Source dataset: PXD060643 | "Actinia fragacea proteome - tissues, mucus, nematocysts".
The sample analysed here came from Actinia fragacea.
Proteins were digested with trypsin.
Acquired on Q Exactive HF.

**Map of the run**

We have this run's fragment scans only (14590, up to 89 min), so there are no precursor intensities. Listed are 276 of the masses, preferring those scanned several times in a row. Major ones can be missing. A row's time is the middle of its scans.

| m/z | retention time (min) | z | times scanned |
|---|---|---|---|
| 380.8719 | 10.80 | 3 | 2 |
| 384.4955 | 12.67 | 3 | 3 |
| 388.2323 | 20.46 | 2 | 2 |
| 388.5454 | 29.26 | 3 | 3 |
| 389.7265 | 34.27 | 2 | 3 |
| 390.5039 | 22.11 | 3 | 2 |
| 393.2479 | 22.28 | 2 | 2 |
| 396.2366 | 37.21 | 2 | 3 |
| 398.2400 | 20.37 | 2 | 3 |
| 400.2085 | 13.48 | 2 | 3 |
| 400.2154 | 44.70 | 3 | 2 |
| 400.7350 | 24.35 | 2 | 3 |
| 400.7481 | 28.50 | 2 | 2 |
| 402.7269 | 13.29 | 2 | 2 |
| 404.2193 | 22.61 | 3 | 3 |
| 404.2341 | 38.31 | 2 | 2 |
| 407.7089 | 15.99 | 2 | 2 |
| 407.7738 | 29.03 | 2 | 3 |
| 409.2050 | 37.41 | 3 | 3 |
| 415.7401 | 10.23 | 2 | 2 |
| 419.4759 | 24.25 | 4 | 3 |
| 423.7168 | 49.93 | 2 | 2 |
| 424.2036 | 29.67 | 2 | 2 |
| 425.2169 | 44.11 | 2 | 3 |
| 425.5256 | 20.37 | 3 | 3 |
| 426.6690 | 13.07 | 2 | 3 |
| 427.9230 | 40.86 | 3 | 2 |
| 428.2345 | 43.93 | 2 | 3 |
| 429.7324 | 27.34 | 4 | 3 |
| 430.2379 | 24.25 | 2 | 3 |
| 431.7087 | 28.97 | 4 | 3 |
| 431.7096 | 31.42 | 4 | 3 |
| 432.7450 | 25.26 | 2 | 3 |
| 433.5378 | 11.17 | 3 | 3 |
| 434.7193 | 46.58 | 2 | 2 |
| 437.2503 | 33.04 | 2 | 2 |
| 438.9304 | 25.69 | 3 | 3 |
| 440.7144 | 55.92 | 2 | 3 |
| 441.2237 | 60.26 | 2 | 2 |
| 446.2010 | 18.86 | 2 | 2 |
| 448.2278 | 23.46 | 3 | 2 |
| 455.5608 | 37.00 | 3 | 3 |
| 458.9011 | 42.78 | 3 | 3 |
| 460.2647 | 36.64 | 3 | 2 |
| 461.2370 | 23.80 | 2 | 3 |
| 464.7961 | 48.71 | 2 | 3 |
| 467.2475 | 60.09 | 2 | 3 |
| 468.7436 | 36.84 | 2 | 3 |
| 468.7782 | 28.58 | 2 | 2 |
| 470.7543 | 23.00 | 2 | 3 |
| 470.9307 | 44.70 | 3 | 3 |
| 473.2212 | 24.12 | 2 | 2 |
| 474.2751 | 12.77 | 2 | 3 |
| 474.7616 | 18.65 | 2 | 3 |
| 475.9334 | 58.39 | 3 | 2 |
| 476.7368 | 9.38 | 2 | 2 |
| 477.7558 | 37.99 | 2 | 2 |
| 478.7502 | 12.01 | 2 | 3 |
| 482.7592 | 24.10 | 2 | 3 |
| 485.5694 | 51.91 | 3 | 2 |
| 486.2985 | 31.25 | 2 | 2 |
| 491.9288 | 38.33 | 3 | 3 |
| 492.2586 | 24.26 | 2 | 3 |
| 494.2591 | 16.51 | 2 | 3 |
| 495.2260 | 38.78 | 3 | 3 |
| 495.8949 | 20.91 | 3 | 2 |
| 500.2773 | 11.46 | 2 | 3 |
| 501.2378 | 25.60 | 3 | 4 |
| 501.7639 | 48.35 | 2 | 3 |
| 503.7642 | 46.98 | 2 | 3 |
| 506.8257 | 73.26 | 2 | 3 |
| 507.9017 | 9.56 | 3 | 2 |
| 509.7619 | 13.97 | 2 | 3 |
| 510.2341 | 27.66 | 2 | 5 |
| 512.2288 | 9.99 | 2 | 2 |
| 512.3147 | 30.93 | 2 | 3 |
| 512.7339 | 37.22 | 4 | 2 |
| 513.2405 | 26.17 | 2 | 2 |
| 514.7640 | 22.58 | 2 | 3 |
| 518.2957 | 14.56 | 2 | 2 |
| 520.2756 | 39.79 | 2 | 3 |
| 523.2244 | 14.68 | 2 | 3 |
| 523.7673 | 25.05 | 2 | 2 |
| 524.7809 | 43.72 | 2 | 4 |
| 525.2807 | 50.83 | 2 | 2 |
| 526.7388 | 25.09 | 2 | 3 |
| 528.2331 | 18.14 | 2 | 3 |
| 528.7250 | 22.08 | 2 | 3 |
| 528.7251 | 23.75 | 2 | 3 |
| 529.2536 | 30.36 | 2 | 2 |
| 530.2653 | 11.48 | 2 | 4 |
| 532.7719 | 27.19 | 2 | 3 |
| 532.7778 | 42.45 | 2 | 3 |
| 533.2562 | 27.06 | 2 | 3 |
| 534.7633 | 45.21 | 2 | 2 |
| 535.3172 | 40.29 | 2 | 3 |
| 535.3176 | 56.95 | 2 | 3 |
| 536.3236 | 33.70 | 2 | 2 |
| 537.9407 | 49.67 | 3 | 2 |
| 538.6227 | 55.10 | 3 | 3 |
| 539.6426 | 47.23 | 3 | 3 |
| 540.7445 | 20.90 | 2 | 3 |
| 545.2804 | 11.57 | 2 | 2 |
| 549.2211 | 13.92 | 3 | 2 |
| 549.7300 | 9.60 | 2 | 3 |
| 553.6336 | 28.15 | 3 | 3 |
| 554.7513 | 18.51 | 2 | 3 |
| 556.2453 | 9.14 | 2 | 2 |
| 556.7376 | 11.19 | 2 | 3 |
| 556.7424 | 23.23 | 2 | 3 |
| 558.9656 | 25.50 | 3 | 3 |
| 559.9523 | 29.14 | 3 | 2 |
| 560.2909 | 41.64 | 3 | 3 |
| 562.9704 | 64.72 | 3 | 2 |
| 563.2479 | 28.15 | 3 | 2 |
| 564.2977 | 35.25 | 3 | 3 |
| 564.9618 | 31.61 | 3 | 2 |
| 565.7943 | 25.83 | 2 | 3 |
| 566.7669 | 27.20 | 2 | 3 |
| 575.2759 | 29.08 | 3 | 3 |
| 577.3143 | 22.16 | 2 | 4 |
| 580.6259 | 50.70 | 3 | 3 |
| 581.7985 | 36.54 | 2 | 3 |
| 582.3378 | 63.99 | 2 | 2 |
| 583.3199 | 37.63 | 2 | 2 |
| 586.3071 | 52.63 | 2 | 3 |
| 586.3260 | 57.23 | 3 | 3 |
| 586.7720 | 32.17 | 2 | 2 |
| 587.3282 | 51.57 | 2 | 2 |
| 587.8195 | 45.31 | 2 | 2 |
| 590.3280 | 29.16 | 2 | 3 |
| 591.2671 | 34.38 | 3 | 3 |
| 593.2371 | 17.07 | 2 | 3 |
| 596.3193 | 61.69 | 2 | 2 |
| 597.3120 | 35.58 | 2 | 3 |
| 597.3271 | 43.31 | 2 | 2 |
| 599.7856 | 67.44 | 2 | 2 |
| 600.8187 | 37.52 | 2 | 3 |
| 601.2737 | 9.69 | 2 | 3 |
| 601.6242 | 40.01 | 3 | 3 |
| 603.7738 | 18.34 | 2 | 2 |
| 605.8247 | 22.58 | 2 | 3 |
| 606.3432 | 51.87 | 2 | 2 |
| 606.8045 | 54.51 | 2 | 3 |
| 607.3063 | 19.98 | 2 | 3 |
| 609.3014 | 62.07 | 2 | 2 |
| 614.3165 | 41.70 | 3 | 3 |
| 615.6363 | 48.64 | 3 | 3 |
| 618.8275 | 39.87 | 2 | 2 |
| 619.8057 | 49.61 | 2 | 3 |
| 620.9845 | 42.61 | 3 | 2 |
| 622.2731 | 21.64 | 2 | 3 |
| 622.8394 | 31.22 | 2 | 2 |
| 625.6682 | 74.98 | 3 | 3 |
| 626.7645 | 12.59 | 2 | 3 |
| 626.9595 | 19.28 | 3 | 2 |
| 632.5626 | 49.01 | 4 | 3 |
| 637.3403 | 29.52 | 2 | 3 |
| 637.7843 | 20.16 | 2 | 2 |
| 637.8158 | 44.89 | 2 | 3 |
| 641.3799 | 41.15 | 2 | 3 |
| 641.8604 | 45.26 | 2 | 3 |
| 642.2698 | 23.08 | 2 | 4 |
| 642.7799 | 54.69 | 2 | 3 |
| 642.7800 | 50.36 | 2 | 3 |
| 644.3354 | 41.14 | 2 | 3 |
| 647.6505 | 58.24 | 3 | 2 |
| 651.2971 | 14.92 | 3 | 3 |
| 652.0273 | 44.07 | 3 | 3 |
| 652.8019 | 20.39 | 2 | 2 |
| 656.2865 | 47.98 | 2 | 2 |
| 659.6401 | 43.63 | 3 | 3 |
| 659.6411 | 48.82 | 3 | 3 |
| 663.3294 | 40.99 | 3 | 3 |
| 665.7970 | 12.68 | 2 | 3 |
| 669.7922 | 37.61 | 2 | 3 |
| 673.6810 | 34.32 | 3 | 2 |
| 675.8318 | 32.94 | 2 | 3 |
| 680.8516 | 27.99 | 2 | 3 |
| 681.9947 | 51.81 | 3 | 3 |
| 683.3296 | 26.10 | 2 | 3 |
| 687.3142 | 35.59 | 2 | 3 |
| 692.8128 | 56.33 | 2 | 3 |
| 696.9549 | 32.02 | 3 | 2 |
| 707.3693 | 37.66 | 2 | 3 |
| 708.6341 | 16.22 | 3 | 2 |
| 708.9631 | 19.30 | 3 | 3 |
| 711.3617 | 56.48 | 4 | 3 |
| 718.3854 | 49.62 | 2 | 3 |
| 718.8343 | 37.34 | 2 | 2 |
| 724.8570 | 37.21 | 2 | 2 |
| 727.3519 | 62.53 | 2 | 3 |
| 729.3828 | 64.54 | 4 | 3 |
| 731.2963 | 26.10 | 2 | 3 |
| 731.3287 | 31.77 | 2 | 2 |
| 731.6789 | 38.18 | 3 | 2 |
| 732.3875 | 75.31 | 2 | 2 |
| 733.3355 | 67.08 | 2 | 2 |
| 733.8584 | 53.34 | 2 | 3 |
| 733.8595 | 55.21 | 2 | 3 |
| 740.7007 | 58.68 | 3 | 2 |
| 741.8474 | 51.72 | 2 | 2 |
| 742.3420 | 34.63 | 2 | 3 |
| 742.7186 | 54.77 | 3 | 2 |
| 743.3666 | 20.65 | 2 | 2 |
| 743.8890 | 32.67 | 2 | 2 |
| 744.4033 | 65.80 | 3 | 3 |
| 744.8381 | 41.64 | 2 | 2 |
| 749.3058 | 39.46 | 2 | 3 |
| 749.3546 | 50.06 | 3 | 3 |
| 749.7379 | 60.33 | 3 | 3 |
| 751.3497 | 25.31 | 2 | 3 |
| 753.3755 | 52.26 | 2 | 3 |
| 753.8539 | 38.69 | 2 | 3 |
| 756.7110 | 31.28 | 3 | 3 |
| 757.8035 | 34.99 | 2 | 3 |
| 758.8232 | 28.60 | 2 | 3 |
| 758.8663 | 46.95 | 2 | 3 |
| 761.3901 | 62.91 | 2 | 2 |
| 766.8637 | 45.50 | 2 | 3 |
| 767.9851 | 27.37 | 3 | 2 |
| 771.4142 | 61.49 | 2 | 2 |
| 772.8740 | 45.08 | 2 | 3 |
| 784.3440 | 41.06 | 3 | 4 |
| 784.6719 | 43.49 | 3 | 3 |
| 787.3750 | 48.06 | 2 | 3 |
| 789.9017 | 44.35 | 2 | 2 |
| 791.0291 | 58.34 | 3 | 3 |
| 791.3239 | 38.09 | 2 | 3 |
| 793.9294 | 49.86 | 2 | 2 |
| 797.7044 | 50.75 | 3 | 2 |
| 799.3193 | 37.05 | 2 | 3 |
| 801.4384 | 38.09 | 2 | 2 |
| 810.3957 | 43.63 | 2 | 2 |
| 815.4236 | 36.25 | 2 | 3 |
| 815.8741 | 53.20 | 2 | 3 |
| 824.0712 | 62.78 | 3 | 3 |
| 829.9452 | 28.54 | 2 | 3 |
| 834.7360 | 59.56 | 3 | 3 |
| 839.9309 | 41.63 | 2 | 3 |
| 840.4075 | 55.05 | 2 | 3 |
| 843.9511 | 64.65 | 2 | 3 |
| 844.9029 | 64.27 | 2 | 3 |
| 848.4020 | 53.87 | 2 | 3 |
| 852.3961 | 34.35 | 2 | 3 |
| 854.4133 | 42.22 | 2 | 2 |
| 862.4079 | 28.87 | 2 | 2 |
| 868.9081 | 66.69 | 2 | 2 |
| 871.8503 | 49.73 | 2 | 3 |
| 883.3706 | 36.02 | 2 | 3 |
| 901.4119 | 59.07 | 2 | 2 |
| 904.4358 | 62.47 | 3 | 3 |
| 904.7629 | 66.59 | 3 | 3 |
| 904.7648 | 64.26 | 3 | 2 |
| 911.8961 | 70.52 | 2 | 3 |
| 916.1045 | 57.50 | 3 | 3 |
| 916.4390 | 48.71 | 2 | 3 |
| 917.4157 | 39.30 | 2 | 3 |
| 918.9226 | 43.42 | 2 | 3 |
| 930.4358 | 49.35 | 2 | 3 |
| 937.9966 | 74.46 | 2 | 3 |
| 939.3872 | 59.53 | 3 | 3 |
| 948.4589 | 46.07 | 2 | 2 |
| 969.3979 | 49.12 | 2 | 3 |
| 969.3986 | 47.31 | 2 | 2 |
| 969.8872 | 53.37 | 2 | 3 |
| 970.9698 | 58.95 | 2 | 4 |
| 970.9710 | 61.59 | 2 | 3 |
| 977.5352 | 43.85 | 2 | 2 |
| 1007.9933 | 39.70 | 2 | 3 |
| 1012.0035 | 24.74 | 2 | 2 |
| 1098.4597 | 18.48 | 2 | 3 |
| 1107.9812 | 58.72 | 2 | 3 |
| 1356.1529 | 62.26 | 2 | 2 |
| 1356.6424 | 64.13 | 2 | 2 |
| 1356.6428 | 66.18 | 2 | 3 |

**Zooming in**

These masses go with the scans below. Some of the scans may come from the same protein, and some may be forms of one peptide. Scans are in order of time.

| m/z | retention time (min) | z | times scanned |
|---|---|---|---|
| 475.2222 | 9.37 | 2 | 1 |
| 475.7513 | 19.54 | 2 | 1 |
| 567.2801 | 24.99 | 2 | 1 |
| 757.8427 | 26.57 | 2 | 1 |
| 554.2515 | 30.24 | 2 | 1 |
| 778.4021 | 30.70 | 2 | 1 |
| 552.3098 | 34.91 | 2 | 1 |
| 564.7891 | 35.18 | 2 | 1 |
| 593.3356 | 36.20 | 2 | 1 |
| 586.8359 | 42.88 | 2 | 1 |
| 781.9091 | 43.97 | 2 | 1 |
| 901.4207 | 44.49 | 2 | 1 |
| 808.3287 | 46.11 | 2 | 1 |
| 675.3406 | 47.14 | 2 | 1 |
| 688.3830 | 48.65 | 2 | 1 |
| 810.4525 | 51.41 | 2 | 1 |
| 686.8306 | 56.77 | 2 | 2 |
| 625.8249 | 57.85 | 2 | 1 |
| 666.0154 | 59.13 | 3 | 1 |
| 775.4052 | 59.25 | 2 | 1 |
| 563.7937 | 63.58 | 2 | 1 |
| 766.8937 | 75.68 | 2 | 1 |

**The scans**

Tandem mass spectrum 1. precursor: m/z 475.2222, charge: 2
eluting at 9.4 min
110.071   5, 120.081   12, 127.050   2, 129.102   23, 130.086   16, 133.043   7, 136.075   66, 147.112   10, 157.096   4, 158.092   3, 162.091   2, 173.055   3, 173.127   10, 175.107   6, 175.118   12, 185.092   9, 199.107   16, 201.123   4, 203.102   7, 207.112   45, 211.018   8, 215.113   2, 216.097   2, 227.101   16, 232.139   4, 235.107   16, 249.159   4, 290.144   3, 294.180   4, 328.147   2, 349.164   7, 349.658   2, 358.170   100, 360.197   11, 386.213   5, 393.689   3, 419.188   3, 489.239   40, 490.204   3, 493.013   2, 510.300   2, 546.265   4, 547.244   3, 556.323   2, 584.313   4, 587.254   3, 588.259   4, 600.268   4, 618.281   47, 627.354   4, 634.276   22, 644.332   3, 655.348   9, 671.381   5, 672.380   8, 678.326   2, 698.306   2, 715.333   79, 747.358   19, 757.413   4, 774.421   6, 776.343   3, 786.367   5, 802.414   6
Peptide call: YAPEEQGR
Match confidence: near certain
Assignments: 136.075 = imm(Y), 158.092 = y1-NH3, 175.118 = y1, 199.107 = internal-PE-CO, 207.112 = a2, 215.113 = y2-NH3, 227.101 = internal-PE, 232.139 = y2, 235.107 = b2, 349.164 = y6-H2O++, 349.658 = y6-NH3++, 358.170 = y6++, 360.197 = y3, 393.689 = y7++, 489.239 = y4, 600.268 = y5-H2O, 618.281 = y5, 698.306 = y6-NH3, 715.333 = y6, 786.367 = y7

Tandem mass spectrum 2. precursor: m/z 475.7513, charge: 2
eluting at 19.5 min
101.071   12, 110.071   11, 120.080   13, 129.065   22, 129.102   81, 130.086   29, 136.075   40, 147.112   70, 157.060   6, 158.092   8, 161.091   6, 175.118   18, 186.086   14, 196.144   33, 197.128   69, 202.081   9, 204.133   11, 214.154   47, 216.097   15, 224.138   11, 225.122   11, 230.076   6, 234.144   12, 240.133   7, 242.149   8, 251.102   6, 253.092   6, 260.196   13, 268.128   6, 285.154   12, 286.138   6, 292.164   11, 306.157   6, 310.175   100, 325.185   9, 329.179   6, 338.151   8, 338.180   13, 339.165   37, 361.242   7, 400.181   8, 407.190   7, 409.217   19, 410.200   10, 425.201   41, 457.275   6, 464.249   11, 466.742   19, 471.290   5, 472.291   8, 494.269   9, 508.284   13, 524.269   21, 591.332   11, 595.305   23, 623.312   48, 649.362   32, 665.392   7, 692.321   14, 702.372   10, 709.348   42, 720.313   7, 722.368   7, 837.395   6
Peptide call: QINAVDYK
Match confidence: near certain
Assignments: 101.071 = a1, 129.102 = y1-H2O, 130.086 = y1-NH3, 136.075 = imm(Y), 147.112 = y1, 158.092 = internal-NA-CO, 186.086 = internal-NA, 214.154 = a2, 224.138 = b2-H2O, 225.122 = b2-NH3, 242.149 = b2, 285.154 = internal-NAV, 286.138 = internal-AVD, 292.164 = y2-H2O, 310.175 = y2, 338.180 = b3-H2O, 339.165 = b3-NH3, 400.181 = internal-NAVD, 407.190 = y3-H2O, 409.217 = b4-H2O, 410.200 = b4-NH3, 425.201 = y3, 466.742 = precursor-H2O++, 508.284 = b5-H2O, 524.269 = y4, 595.305 = y5, 623.312 = b6-H2O, 692.321 = y6-NH3, 709.348 = y6

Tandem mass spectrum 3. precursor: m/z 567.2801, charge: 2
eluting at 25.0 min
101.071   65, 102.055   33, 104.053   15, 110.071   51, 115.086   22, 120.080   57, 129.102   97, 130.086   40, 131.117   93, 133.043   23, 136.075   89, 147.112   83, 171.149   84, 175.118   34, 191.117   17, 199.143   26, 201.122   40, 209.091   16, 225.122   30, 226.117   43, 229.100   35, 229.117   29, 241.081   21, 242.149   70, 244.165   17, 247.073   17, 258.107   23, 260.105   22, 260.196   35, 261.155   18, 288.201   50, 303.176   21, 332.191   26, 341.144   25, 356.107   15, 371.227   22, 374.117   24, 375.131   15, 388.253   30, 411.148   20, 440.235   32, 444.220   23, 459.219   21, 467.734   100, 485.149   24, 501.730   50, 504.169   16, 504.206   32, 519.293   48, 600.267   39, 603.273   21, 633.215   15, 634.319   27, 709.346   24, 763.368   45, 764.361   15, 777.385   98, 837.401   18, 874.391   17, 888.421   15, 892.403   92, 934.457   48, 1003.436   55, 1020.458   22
Peptide call: IQEEDMQIK
Match confidence: near certain
Assignments: 101.071 = imm(Q), 102.055 = imm(E), 104.053 = imm(M), 129.102 = y1-H2O, 130.086 = y1-NH3, 147.112 = y1, 225.122 = b2-NH3, 242.149 = b2, 260.196 = y2, 356.107 = internal-EED-H2O, 371.227 = y3-NH3, 374.117 = internal-EED, 375.131 = internal-DMQ, 388.253 = y3, 501.730 = y8-H2O++, 504.169 = internal-EDMQ, 519.293 = y4, 634.319 = y5, 763.368 = y6, 874.391 = y7-H2O, 892.403 = y7, 1003.436 = y8-NH3, 1020.458 = y8

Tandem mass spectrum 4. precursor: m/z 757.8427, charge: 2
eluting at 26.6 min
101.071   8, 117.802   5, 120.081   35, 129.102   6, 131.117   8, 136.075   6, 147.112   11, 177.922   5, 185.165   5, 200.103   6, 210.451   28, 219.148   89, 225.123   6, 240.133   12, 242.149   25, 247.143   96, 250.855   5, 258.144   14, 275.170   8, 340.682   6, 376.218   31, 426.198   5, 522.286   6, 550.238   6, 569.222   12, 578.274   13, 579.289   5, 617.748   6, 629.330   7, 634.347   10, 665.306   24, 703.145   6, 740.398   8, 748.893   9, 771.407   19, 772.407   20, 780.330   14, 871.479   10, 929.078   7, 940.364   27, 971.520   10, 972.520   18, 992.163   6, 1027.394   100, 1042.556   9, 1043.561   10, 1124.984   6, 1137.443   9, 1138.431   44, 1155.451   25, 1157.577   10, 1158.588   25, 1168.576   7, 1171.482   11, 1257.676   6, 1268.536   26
Peptide call: FVIQSC(+57.02)DSSDTGAK
Match confidence: near certain
Assignments: 101.071 = imm(Q), 120.081 = imm(F), 129.102 = y1-H2O, 147.112 = y1, 219.148 = a2, 242.149 = internal-IQ, 247.143 = b2, 258.144 = y3-NH3, 275.170 = y3, 376.218 = y4, 569.222 = y11-H2O++, 578.274 = y6, 665.306 = y7, 780.330 = y8, 940.364 = y9, 1027.394 = y10, 1137.443 = y11-H2O, 1138.431 = y11-NH3, 1155.451 = y11, 1268.536 = y12

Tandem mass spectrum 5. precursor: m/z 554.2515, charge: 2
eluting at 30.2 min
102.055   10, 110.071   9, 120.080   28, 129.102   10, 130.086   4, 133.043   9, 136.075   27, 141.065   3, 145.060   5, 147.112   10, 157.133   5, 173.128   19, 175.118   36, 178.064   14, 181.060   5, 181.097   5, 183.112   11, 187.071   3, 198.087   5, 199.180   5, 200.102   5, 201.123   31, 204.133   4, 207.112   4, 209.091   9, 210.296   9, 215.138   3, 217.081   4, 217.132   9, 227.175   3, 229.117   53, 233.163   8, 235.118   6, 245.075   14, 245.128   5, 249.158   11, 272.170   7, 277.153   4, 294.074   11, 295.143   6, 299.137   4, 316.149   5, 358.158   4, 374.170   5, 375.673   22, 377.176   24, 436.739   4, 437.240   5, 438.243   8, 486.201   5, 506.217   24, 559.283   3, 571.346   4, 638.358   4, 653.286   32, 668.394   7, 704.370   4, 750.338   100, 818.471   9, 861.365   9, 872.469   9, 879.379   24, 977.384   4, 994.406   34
Peptide call: IDEPFESDR
Match confidence: near certain
Assignments: 102.055 = imm(E), 120.080 = imm(F), 175.118 = y1, 201.123 = a2, 217.081 = internal-ES, 217.132 = internal-PF-CO, 229.117 = b2, 245.075 = internal-DE, 245.128 = internal-PF, 358.158 = b3, 374.170 = internal-EPF, 375.673 = y6++, 377.176 = y3, 506.217 = y4, 653.286 = y5, 750.338 = y6, 861.365 = y7-H2O, 879.379 = y7, 977.384 = y8-NH3, 994.406 = y8

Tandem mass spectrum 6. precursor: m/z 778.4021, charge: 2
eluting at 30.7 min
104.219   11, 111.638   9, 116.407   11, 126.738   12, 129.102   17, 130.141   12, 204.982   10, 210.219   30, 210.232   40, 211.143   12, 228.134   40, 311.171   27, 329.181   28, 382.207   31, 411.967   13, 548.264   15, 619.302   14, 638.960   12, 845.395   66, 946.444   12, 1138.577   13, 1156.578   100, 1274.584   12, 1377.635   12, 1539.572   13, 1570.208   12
Peptide call: INTAPLTPEAAQDSK
Match confidence: near certain
Assignments: 129.102 = y1-H2O, 211.143 = internal-PL, 228.134 = b2, 311.171 = b3-H2O, 329.181 = b3, 382.207 = b4-H2O, 548.264 = y5, 619.302 = y6, 845.395 = y8, 946.444 = y9, 1138.577 = y11-H2O, 1156.578 = y11

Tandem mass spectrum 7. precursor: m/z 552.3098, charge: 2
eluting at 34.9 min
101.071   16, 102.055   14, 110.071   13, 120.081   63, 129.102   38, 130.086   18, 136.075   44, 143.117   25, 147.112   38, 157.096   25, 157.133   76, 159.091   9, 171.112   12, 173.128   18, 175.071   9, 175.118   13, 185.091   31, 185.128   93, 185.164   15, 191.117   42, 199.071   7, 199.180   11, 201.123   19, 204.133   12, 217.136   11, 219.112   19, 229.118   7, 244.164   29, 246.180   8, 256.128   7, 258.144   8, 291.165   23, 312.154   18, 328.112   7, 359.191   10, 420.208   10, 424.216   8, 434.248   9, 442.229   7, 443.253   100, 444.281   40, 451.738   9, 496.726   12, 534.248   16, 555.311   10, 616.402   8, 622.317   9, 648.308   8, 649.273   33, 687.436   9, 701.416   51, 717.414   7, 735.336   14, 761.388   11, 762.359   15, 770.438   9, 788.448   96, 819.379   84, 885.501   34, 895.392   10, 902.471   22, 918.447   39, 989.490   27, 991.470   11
Peptide call: FAPSGSLPTVK
Match confidence: near certain
Assignments: 120.081 = imm(F), 129.102 = y1-H2O, 130.086 = y1-NH3, 147.112 = y1, 191.117 = a2, 219.112 = b2, 246.180 = y2, 256.128 = internal-APS, 258.144 = internal-GSL, 434.248 = y9-H2O++, 442.229 = internal-PSGSL, 443.253 = y9++, 444.281 = y4, 701.416 = y7, 770.438 = y8-H2O, 788.448 = y8, 885.501 = y9
Likely interfering peptide: IAVGIDNESGK/2 at m/z 551.79, with 185.128 = b2, 204.133 = y2, 291.165 = y3, 420.208 = y4, 534.248 = y5, 649.273 = y6, 762.359 = y7, 819.379 = y8, 918.447 = y9, 989.490 = y10

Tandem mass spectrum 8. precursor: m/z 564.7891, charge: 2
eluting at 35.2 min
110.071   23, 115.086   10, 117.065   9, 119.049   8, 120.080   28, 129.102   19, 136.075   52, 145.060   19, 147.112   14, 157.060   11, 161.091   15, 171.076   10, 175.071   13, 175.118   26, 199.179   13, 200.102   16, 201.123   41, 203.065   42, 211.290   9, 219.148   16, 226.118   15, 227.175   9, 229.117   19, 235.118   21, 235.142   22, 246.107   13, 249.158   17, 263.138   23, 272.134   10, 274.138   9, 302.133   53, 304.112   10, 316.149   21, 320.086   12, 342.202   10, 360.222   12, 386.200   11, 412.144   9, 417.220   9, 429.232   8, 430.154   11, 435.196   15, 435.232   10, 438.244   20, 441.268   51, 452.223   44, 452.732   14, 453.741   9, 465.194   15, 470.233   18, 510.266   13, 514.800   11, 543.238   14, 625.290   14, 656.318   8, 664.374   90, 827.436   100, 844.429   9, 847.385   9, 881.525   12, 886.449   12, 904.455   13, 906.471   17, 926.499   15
Peptide call: SDVYVIYNR
Match confidence: near certain
Assignments: 136.075 = imm(Y), 175.071 = a2, 175.118 = y1, 203.065 = b2, 272.134 = y2-NH3, 274.138 = a3, 302.133 = b3, 435.196 = y3-NH3, 452.223 = y3, 465.194 = b4, 664.374 = y5, 827.436 = y6, 926.499 = y7

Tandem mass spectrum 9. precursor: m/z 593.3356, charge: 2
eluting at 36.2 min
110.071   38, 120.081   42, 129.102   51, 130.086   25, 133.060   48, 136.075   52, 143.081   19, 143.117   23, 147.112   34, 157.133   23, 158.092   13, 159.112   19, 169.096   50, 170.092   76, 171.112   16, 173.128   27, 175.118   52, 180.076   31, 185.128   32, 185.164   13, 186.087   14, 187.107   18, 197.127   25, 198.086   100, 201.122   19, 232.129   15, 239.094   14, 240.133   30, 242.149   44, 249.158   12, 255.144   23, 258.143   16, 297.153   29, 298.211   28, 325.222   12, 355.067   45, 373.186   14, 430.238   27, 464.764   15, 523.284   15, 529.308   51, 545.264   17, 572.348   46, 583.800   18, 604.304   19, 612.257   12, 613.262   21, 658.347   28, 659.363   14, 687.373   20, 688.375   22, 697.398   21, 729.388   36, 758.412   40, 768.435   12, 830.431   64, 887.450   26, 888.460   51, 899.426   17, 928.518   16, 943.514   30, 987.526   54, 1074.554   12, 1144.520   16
Peptide call: AAVITAIDSAPR at M+1
Match confidence: near certain
Assignments: 143.081 = b2, 158.092 = y1-NH3, 175.118 = y1, 242.149 = b3, 255.144 = y2-NH3, 430.238 = y4, 545.264 = y5, 658.347 = y6, 729.388 = y7, 830.431 = y8, 943.514 = y9

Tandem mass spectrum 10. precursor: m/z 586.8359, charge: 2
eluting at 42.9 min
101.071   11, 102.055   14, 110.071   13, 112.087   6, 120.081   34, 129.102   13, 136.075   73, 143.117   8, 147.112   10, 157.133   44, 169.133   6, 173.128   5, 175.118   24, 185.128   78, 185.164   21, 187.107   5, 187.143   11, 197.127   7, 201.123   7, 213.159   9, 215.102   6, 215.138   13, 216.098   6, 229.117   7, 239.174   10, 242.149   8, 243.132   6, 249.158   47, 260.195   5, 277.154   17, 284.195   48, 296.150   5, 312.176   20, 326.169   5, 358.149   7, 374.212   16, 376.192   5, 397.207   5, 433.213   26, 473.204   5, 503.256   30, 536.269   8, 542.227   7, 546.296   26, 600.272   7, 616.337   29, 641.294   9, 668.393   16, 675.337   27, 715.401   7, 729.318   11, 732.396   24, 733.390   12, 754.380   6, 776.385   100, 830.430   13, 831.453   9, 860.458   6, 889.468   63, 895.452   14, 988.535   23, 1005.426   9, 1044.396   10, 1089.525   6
Peptide call: ALVITELGSNR
Match confidence: near certain
Assignments: 102.055 = imm(E), 112.087 = imm(R-NH3), 157.133 = a2, 175.118 = y1, 185.128 = b2, 185.164 = internal-LV-CO, 187.143 = internal-IT-CO, 197.127 = internal-IT-H2O, 213.159 = internal-LV, 215.138 = internal-IT, 243.132 = internal-EL, 284.195 = b3, 376.192 = y3, 433.213 = y4, 546.296 = y5, 675.337 = y6, 776.385 = y7, 889.468 = y8, 988.535 = y9

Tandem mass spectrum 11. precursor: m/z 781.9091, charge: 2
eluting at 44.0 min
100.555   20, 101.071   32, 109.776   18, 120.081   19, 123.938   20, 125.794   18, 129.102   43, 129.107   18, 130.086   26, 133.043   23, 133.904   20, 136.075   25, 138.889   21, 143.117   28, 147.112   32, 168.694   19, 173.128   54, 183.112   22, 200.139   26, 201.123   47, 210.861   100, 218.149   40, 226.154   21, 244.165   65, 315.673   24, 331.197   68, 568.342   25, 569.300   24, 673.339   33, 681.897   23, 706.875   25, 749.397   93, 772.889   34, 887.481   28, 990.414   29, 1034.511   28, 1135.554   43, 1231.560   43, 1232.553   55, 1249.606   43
Peptide call: ISLNTM(+15.99)TLNVESPK
Match confidence: near certain
Assignments: 129.102 = y1-H2O, 130.086 = y1-NH3, 147.112 = y1, 173.128 = a2, 183.112 = b2-H2O, 201.123 = b2, 226.154 = y2-H2O, 244.165 = y2, 331.197 = y3, 887.481 = y8, 1034.511 = y9, 1135.554 = y10, 1249.606 = y11

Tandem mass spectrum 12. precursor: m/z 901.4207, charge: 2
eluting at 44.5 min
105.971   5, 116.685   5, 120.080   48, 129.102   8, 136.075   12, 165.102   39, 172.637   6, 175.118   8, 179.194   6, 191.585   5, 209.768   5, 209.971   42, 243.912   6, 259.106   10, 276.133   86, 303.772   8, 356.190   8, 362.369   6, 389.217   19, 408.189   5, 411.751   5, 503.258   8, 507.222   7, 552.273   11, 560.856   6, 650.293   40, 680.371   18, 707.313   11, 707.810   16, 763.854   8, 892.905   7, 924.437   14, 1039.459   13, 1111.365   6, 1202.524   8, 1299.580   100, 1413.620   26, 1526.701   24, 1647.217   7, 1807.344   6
Peptide call: FQLNPYDEDKFTER
Match confidence: near certain
Assignments: 120.080 = imm(F), 136.075 = imm(Y), 175.118 = y1, 259.106 = b2-NH3, 276.133 = b2, 356.190 = internal-QLN, 389.217 = b3, 503.258 = b4, 552.273 = y4, 650.293 = y10++, 680.371 = y5, 707.313 = y11++, 707.810 = y11++ isotope, 763.854 = y12++, 892.905 = precursor-NH3++, 924.437 = y7, 1039.459 = y8, 1202.524 = y9, 1299.580 = y10, 1413.620 = y11, 1526.701 = y12

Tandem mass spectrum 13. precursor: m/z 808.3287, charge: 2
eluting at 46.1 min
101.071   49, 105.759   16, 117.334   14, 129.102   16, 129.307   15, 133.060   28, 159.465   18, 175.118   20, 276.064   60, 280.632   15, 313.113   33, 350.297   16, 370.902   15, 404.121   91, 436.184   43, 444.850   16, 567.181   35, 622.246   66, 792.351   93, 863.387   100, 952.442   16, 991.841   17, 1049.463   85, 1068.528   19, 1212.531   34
Peptide call: N(+0.98)C(+57.02)QYWAGIGEC(+57.02)EK
Match confidence: near certain
Assignments: 101.071 = imm(Q), 129.102 = y1-H2O, 276.064 = b2, 404.121 = b3, 436.184 = y3, 567.181 = b4, 622.246 = y5, 792.351 = y7, 863.387 = y8, 1049.463 = y9, 1212.531 = y10

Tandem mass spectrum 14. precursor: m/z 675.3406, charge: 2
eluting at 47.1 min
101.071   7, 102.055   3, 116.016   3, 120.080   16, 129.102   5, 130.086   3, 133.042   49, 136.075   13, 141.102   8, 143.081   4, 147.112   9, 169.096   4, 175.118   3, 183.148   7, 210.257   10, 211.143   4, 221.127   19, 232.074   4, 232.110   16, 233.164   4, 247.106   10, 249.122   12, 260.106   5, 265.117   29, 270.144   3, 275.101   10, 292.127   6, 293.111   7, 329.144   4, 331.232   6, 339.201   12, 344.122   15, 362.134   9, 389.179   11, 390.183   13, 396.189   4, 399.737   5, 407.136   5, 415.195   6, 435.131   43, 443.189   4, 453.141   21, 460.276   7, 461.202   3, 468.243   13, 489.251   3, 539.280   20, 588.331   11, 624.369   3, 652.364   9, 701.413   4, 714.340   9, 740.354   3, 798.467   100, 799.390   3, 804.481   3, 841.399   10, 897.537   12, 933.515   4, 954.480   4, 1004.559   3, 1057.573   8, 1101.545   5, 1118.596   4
Peptide call: TFFITNYTSQK
Match confidence: very likely
Assignments: 101.071 = imm(Q), 120.080 = imm(F), 129.102 = y1-H2O, 130.086 = y1-NH3, 136.075 = imm(Y), 147.112 = y1, 221.127 = a2, 249.122 = b2, 396.189 = b3, 740.354 = y6, 841.399 = y7, 954.480 = y8, 1101.545 = y9

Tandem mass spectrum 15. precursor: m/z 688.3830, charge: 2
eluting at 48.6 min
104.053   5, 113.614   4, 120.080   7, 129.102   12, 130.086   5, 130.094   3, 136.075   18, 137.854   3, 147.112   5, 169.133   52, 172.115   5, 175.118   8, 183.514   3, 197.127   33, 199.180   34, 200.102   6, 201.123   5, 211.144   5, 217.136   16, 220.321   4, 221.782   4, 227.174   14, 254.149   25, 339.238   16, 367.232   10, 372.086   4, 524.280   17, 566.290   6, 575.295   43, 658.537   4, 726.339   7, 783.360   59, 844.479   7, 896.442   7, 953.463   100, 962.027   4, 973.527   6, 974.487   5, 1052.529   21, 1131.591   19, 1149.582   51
Peptide call: IIPVGIGSDVSYR
Match confidence: near certain
Assignments: 136.075 = imm(Y), 169.133 = internal-PV-CO, 175.118 = y1, 197.127 = internal-PV, 199.180 = a2, 211.144 = internal-IP, 227.174 = b2, 254.149 = internal-PVG, 367.232 = internal-IPVG, 524.280 = y4, 566.290 = y11-H2O++, 575.295 = y11++, 726.339 = y6, 783.360 = y7, 896.442 = y8, 953.463 = y9, 1052.529 = y10, 1149.582 = y11

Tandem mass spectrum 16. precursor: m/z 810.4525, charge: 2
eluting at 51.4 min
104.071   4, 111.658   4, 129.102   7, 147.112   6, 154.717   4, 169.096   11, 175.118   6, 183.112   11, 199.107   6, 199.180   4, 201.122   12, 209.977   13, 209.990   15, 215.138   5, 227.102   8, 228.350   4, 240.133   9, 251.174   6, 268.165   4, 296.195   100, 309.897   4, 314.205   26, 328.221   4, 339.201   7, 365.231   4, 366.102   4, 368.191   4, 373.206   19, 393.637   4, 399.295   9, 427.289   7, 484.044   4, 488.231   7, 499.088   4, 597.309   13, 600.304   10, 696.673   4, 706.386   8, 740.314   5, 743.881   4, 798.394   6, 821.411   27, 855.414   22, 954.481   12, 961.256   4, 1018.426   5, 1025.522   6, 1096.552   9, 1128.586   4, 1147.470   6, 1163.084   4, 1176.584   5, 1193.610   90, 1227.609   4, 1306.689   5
Peptide call: VTIIPAAVGPNVDPEK
Match confidence: near certain
Assignments: 129.102 = y1-H2O, 147.112 = y1, 169.096 = internal-PA, 183.112 = b2-H2O, 199.107 = internal-PE-CO, 201.122 = b2, 215.138 = internal-TI, 227.102 = internal-PE, 240.133 = internal-PAA, 296.195 = b3-H2O, 314.205 = b3, 328.221 = internal-TII, 339.201 = internal-PAAV, 368.191 = internal-VGPN, 373.206 = y3, 399.295 = a4, 427.289 = b4, 488.231 = y4, 597.309 = y12++, 798.394 = y7, 855.414 = y8, 954.481 = y9, 1025.522 = y10, 1096.552 = y11, 1176.584 = y12-NH3, 1193.610 = y12, 1306.689 = y13

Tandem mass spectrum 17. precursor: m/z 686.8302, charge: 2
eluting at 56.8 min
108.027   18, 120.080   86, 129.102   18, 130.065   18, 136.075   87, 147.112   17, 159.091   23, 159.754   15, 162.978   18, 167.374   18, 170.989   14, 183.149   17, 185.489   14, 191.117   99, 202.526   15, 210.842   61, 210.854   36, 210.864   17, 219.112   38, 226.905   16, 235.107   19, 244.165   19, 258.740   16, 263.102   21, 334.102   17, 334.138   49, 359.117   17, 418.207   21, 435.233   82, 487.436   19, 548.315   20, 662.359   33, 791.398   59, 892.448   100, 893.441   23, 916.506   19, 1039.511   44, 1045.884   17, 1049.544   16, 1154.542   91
Peptide call: AFDFTENIPYR
Match confidence: near certain
Assignments: 120.080 = imm(F), 136.075 = imm(Y), 191.117 = a2, 219.112 = b2, 235.107 = internal-FD-CO, 263.102 = internal-FD, 334.138 = b3, 418.207 = y3-NH3, 435.233 = y3, 548.315 = y4, 662.359 = y5, 791.398 = y6, 892.448 = y7, 1039.511 = y8, 1154.542 = y9

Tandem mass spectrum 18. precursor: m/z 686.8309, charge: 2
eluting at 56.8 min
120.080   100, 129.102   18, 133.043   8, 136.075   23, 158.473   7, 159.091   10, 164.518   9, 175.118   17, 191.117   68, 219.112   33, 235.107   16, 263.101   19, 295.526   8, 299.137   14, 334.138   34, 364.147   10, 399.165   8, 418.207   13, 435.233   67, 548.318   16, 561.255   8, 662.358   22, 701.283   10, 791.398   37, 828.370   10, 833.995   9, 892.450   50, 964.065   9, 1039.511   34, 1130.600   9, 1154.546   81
The same precursor as scan 17 and at about the same time. Shared peaks include that scan's b3, y3, y4, y5, y6, y7, y8 and y9.
Peptide call: AFDFTENIPYR
Match confidence: near certain
Assignments: 120.080 = imm(F), 136.075 = imm(Y), 175.118 = y1, 191.117 = a2, 219.112 = b2, 235.107 = internal-FD-CO, 263.101 = internal-FD, 334.138 = b3, 364.147 = internal-DFT, 418.207 = y3-NH3, 435.233 = y3, 548.318 = y4, 662.358 = y5, 791.398 = y6, 892.450 = y7, 1039.511 = y8, 1154.546 = y9

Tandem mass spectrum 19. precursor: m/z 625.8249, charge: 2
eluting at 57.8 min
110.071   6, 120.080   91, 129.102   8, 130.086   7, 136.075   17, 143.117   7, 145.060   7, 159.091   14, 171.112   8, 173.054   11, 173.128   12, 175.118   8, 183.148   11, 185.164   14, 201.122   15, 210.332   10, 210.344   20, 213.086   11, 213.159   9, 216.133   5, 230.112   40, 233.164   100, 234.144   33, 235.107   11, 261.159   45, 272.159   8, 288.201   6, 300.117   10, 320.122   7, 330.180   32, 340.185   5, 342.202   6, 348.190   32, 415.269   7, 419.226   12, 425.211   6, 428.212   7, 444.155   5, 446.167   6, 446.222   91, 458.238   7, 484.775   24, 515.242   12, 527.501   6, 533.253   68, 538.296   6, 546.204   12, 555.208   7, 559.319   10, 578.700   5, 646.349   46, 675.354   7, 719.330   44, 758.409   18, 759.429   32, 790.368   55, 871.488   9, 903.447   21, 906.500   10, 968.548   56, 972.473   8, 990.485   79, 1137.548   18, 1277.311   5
Peptide call: IFSLAWSPDSK
Match confidence: near certain
Assignments: 120.080 = imm(F), 129.102 = y1-H2O, 130.086 = y1-NH3, 159.091 = imm(W), 173.128 = internal-SL-CO, 201.122 = internal-SL, 213.086 = internal-PD, 216.133 = y2-H2O, 233.164 = a2, 234.144 = y2, 235.107 = internal-FS, 261.159 = b2, 272.159 = internal-SLA, 300.117 = internal-SPD, 330.180 = b3-H2O, 348.190 = b3, 419.226 = internal-FSLA, 428.212 = y4-H2O, 446.222 = y4, 458.238 = internal-SLAW, 515.242 = y5-H2O, 533.253 = y5, 719.330 = y6, 790.368 = y7, 903.447 = y8, 972.473 = y9-H2O, 990.485 = y9, 1137.548 = y10

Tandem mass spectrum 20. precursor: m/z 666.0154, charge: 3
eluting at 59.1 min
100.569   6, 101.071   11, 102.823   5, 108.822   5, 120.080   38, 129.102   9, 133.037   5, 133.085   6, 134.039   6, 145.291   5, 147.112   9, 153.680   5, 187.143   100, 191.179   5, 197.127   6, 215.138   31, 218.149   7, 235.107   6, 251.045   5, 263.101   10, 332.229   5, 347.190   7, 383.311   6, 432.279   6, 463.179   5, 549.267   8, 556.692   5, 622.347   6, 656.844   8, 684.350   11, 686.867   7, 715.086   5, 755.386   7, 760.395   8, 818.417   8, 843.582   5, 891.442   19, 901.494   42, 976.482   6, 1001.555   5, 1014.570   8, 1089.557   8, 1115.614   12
Peptide call: TLFDFEQTLPDKETLAK
Match confidence: near certain
Assignments: 101.071 = imm(Q), 120.080 = imm(F), 129.102 = y1-H2O, 147.112 = y1, 187.143 = a2, 197.127 = b2-H2O, 215.138 = b2, 218.149 = y2, 235.107 = internal-FD-CO, 263.101 = internal-FD, 432.279 = y4, 622.347 = y11++, 684.350 = internal-PDKETL, 686.867 = y12++, 760.395 = y13++, 891.442 = y15++, 901.494 = y8, 1014.570 = y9, 1115.614 = y10

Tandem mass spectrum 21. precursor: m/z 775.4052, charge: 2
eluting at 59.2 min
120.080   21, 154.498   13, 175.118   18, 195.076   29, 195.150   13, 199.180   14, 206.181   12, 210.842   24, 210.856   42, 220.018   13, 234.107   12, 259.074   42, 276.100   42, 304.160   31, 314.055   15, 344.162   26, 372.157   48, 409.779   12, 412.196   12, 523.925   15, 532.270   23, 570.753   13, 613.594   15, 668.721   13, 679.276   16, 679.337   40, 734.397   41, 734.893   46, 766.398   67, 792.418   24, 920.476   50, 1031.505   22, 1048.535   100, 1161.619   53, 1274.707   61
Peptide call: QM(+15.99)ILQQLFVEER
Match confidence: near certain
Assignments: 120.080 = imm(F), 175.118 = y1, 259.074 = b2-NH3, 276.100 = b2, 304.160 = y2, 372.157 = b3-NH3, 532.270 = y4, 679.337 = y5, 766.398 = precursor-H2O++, 792.418 = y6, 920.476 = y7, 1031.505 = y8-NH3, 1048.535 = y8, 1161.619 = y9, 1274.707 = y10

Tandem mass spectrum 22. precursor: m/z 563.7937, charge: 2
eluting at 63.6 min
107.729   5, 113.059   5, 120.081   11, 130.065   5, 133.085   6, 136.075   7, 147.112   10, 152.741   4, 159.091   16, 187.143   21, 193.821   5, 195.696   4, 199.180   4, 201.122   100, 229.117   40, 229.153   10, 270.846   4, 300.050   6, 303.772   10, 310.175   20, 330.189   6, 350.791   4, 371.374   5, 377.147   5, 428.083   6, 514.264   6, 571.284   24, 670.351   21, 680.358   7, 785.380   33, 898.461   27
Peptide call: DLIDVGGFYK
Match confidence: near certain
Assignments: 120.081 = imm(F), 136.075 = imm(Y), 147.112 = y1, 201.122 = a2, 229.117 = b2, 310.175 = y2, 514.264 = y4, 571.284 = y5, 785.380 = y7, 898.461 = y8

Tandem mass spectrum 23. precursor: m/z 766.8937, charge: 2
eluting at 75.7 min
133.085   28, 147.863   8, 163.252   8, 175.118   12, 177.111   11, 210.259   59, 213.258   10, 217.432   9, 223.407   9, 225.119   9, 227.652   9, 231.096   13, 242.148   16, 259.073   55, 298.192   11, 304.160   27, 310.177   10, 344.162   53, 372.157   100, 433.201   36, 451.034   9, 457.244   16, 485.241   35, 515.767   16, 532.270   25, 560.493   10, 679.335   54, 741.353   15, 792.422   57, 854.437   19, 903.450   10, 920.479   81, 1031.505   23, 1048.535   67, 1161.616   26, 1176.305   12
Relative to scan 21, the neutral mass is about 17.02 Da lighter. Recurring here: that scan's y1, y2, y4, y5, y6, y7, y8 and y9. Moved by the same mass: that scan's b2 to 259.073.
Peptide call: (-17.03)-QM(+15.99)ILQQLFVEER
Match confidence: near certain
Assignments: 175.118 = y1, 242.148 = internal-LQ, 259.073 = b2, 304.160 = y2, 344.162 = a3, 372.157 = b3, 433.201 = y3, 457.244 = a4, 485.241 = b4, 515.767 = y8-H2O++, 532.270 = y4, 679.335 = y5, 741.353 = b6, 792.422 = y6, 854.437 = b7, 903.450 = y7-NH3, 920.479 = y7, 1031.505 = y8-NH3, 1048.535 = y8, 1161.616 = y9

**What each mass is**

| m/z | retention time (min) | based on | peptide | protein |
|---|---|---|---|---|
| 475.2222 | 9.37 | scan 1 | YAPEEQGR | Ficolin-2-like (A0A6P8IEA9) |
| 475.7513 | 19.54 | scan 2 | QINAVDYK | Actin-interacting protein 1 (A0A6P8ICY5) |
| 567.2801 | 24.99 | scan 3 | IQEEDMQIK | Flotillin-1-like (A0A6P8JF55) |
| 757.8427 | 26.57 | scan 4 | FVIQSC(+57.02)DSSDTGAK | Uncharacterized protein LOC116306312 (A0A6P8J3P4) |
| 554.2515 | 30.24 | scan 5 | IDEPFESDR | Uncharacterized protein LOC116306312 (A0A6P8J3P4) |
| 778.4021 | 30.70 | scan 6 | INTAPLTPEAAQDSK | Uncharacterized protein LOC116287411 isoform X1 (A0A6P8HBS0) |
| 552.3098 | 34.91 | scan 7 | FAPSGSLPTVK | alpha-amylase (A0A6P8IUW2) |
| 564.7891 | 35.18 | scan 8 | SDVYVIYNR | Ficolin-2-like (A0A6P8IEA9) |
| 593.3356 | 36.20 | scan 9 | AAVITAIDSAPR at M+1 | Uncharacterized protein LOC116287411 isoform X1 (A0A6P8HBS0) |
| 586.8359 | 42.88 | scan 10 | ALVITELGSNR | Inositol-1-monophosphatase (A0A6P8I709) |
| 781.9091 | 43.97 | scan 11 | ISLNTM(+15.99)TLNVESPK | Flotillin-1-like (A0A6P8JF55) |
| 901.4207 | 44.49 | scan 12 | FQLNPYDEDKFTER | Uncharacterized protein LOC116306312 (A0A6P8J3P4) |
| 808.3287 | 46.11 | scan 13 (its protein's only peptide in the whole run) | N(+0.98)C(+57.02)QYWAGIGEC(+57.02)EK | Metalloendopeptidase (A0A6P8I607) (rests on one peptide) |
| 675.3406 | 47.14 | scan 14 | TFFITNYTSQK | Uncharacterized protein LOC116293368 (A0A6P8HNP7) |
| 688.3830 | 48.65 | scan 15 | IIPVGIGSDVSYR | Uncharacterized protein LOC116287411 isoform X1 (A0A6P8HBS0) |
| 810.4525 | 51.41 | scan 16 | VTIIPAAVGPNVDPEK | Uncharacterized protein LOC116287411 isoform X1 (A0A6P8HBS0) |
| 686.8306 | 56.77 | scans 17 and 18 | AFDFTENIPYR | Uncharacterized protein LOC116287411 isoform X1 (A0A6P8HBS0) |
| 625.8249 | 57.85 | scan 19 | IFSLAWSPDSK | Actin-interacting protein 1 (A0A6P8ICY5) |
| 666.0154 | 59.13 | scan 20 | TLFDFEQTLPDKETLAK | Uncharacterized protein LOC116287411 isoform X1 (A0A6P8HBS0) |
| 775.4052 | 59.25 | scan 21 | QM(+15.99)ILQQLFVEER | Uncharacterized protein LOC116306312 (A0A6P8J3P4) |
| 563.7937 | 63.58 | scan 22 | DLIDVGGFYK | Ficolin-2-like (A0A6P8IEA9) |
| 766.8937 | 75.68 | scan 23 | (-17.03)-QM(+15.99)ILQQLFVEER | Uncharacterized protein LOC116306312 (A0A6P8J3P4) |

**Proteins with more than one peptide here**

- Scans 1, 8 and 22: 3 peptides of Ficolin-2-like (LOC116299610, A0A6P8IEA9, Actinia tenebrosa). These scans cover residues 237-245 and 268-285 of its 356 residues.
- Scans 2 and 19: 2 peptides of Actin-interacting protein 1 (LOC116298675, A0A6P8ICY5, Actinia tenebrosa). These scans cover residues 148-155 and 535-545 of its 607 residues.
- Scans 3 and 11: 2 peptides of Flotillin-1-like (LOC116308665, A0A6P8JF55, Actinia tenebrosa). These scans cover residues 43-56 and 251-259 of its 428 residues.
- Scans 4, 5, 12, 21 and 23: 4 peptides of Uncharacterized protein LOC116306312 (LOC116306312, A0A6P8J3P4, Actinia tenebrosa). These scans cover residues 60-71, 218-226, 322-335 and 676-689 of its 705 residues.
- Scans 6, 9, 15, 16, 17, 18 and 20: 6 peptides of Uncharacterized protein LOC116287411 isoform X1 (LOC116287411, A0A6P8HBS0, Actinia tenebrosa). These scans cover residues 869-883, 1146-1157, 1687-1697, 1952-1967, 3068-3080 and 3536-3552 of its 4111 residues.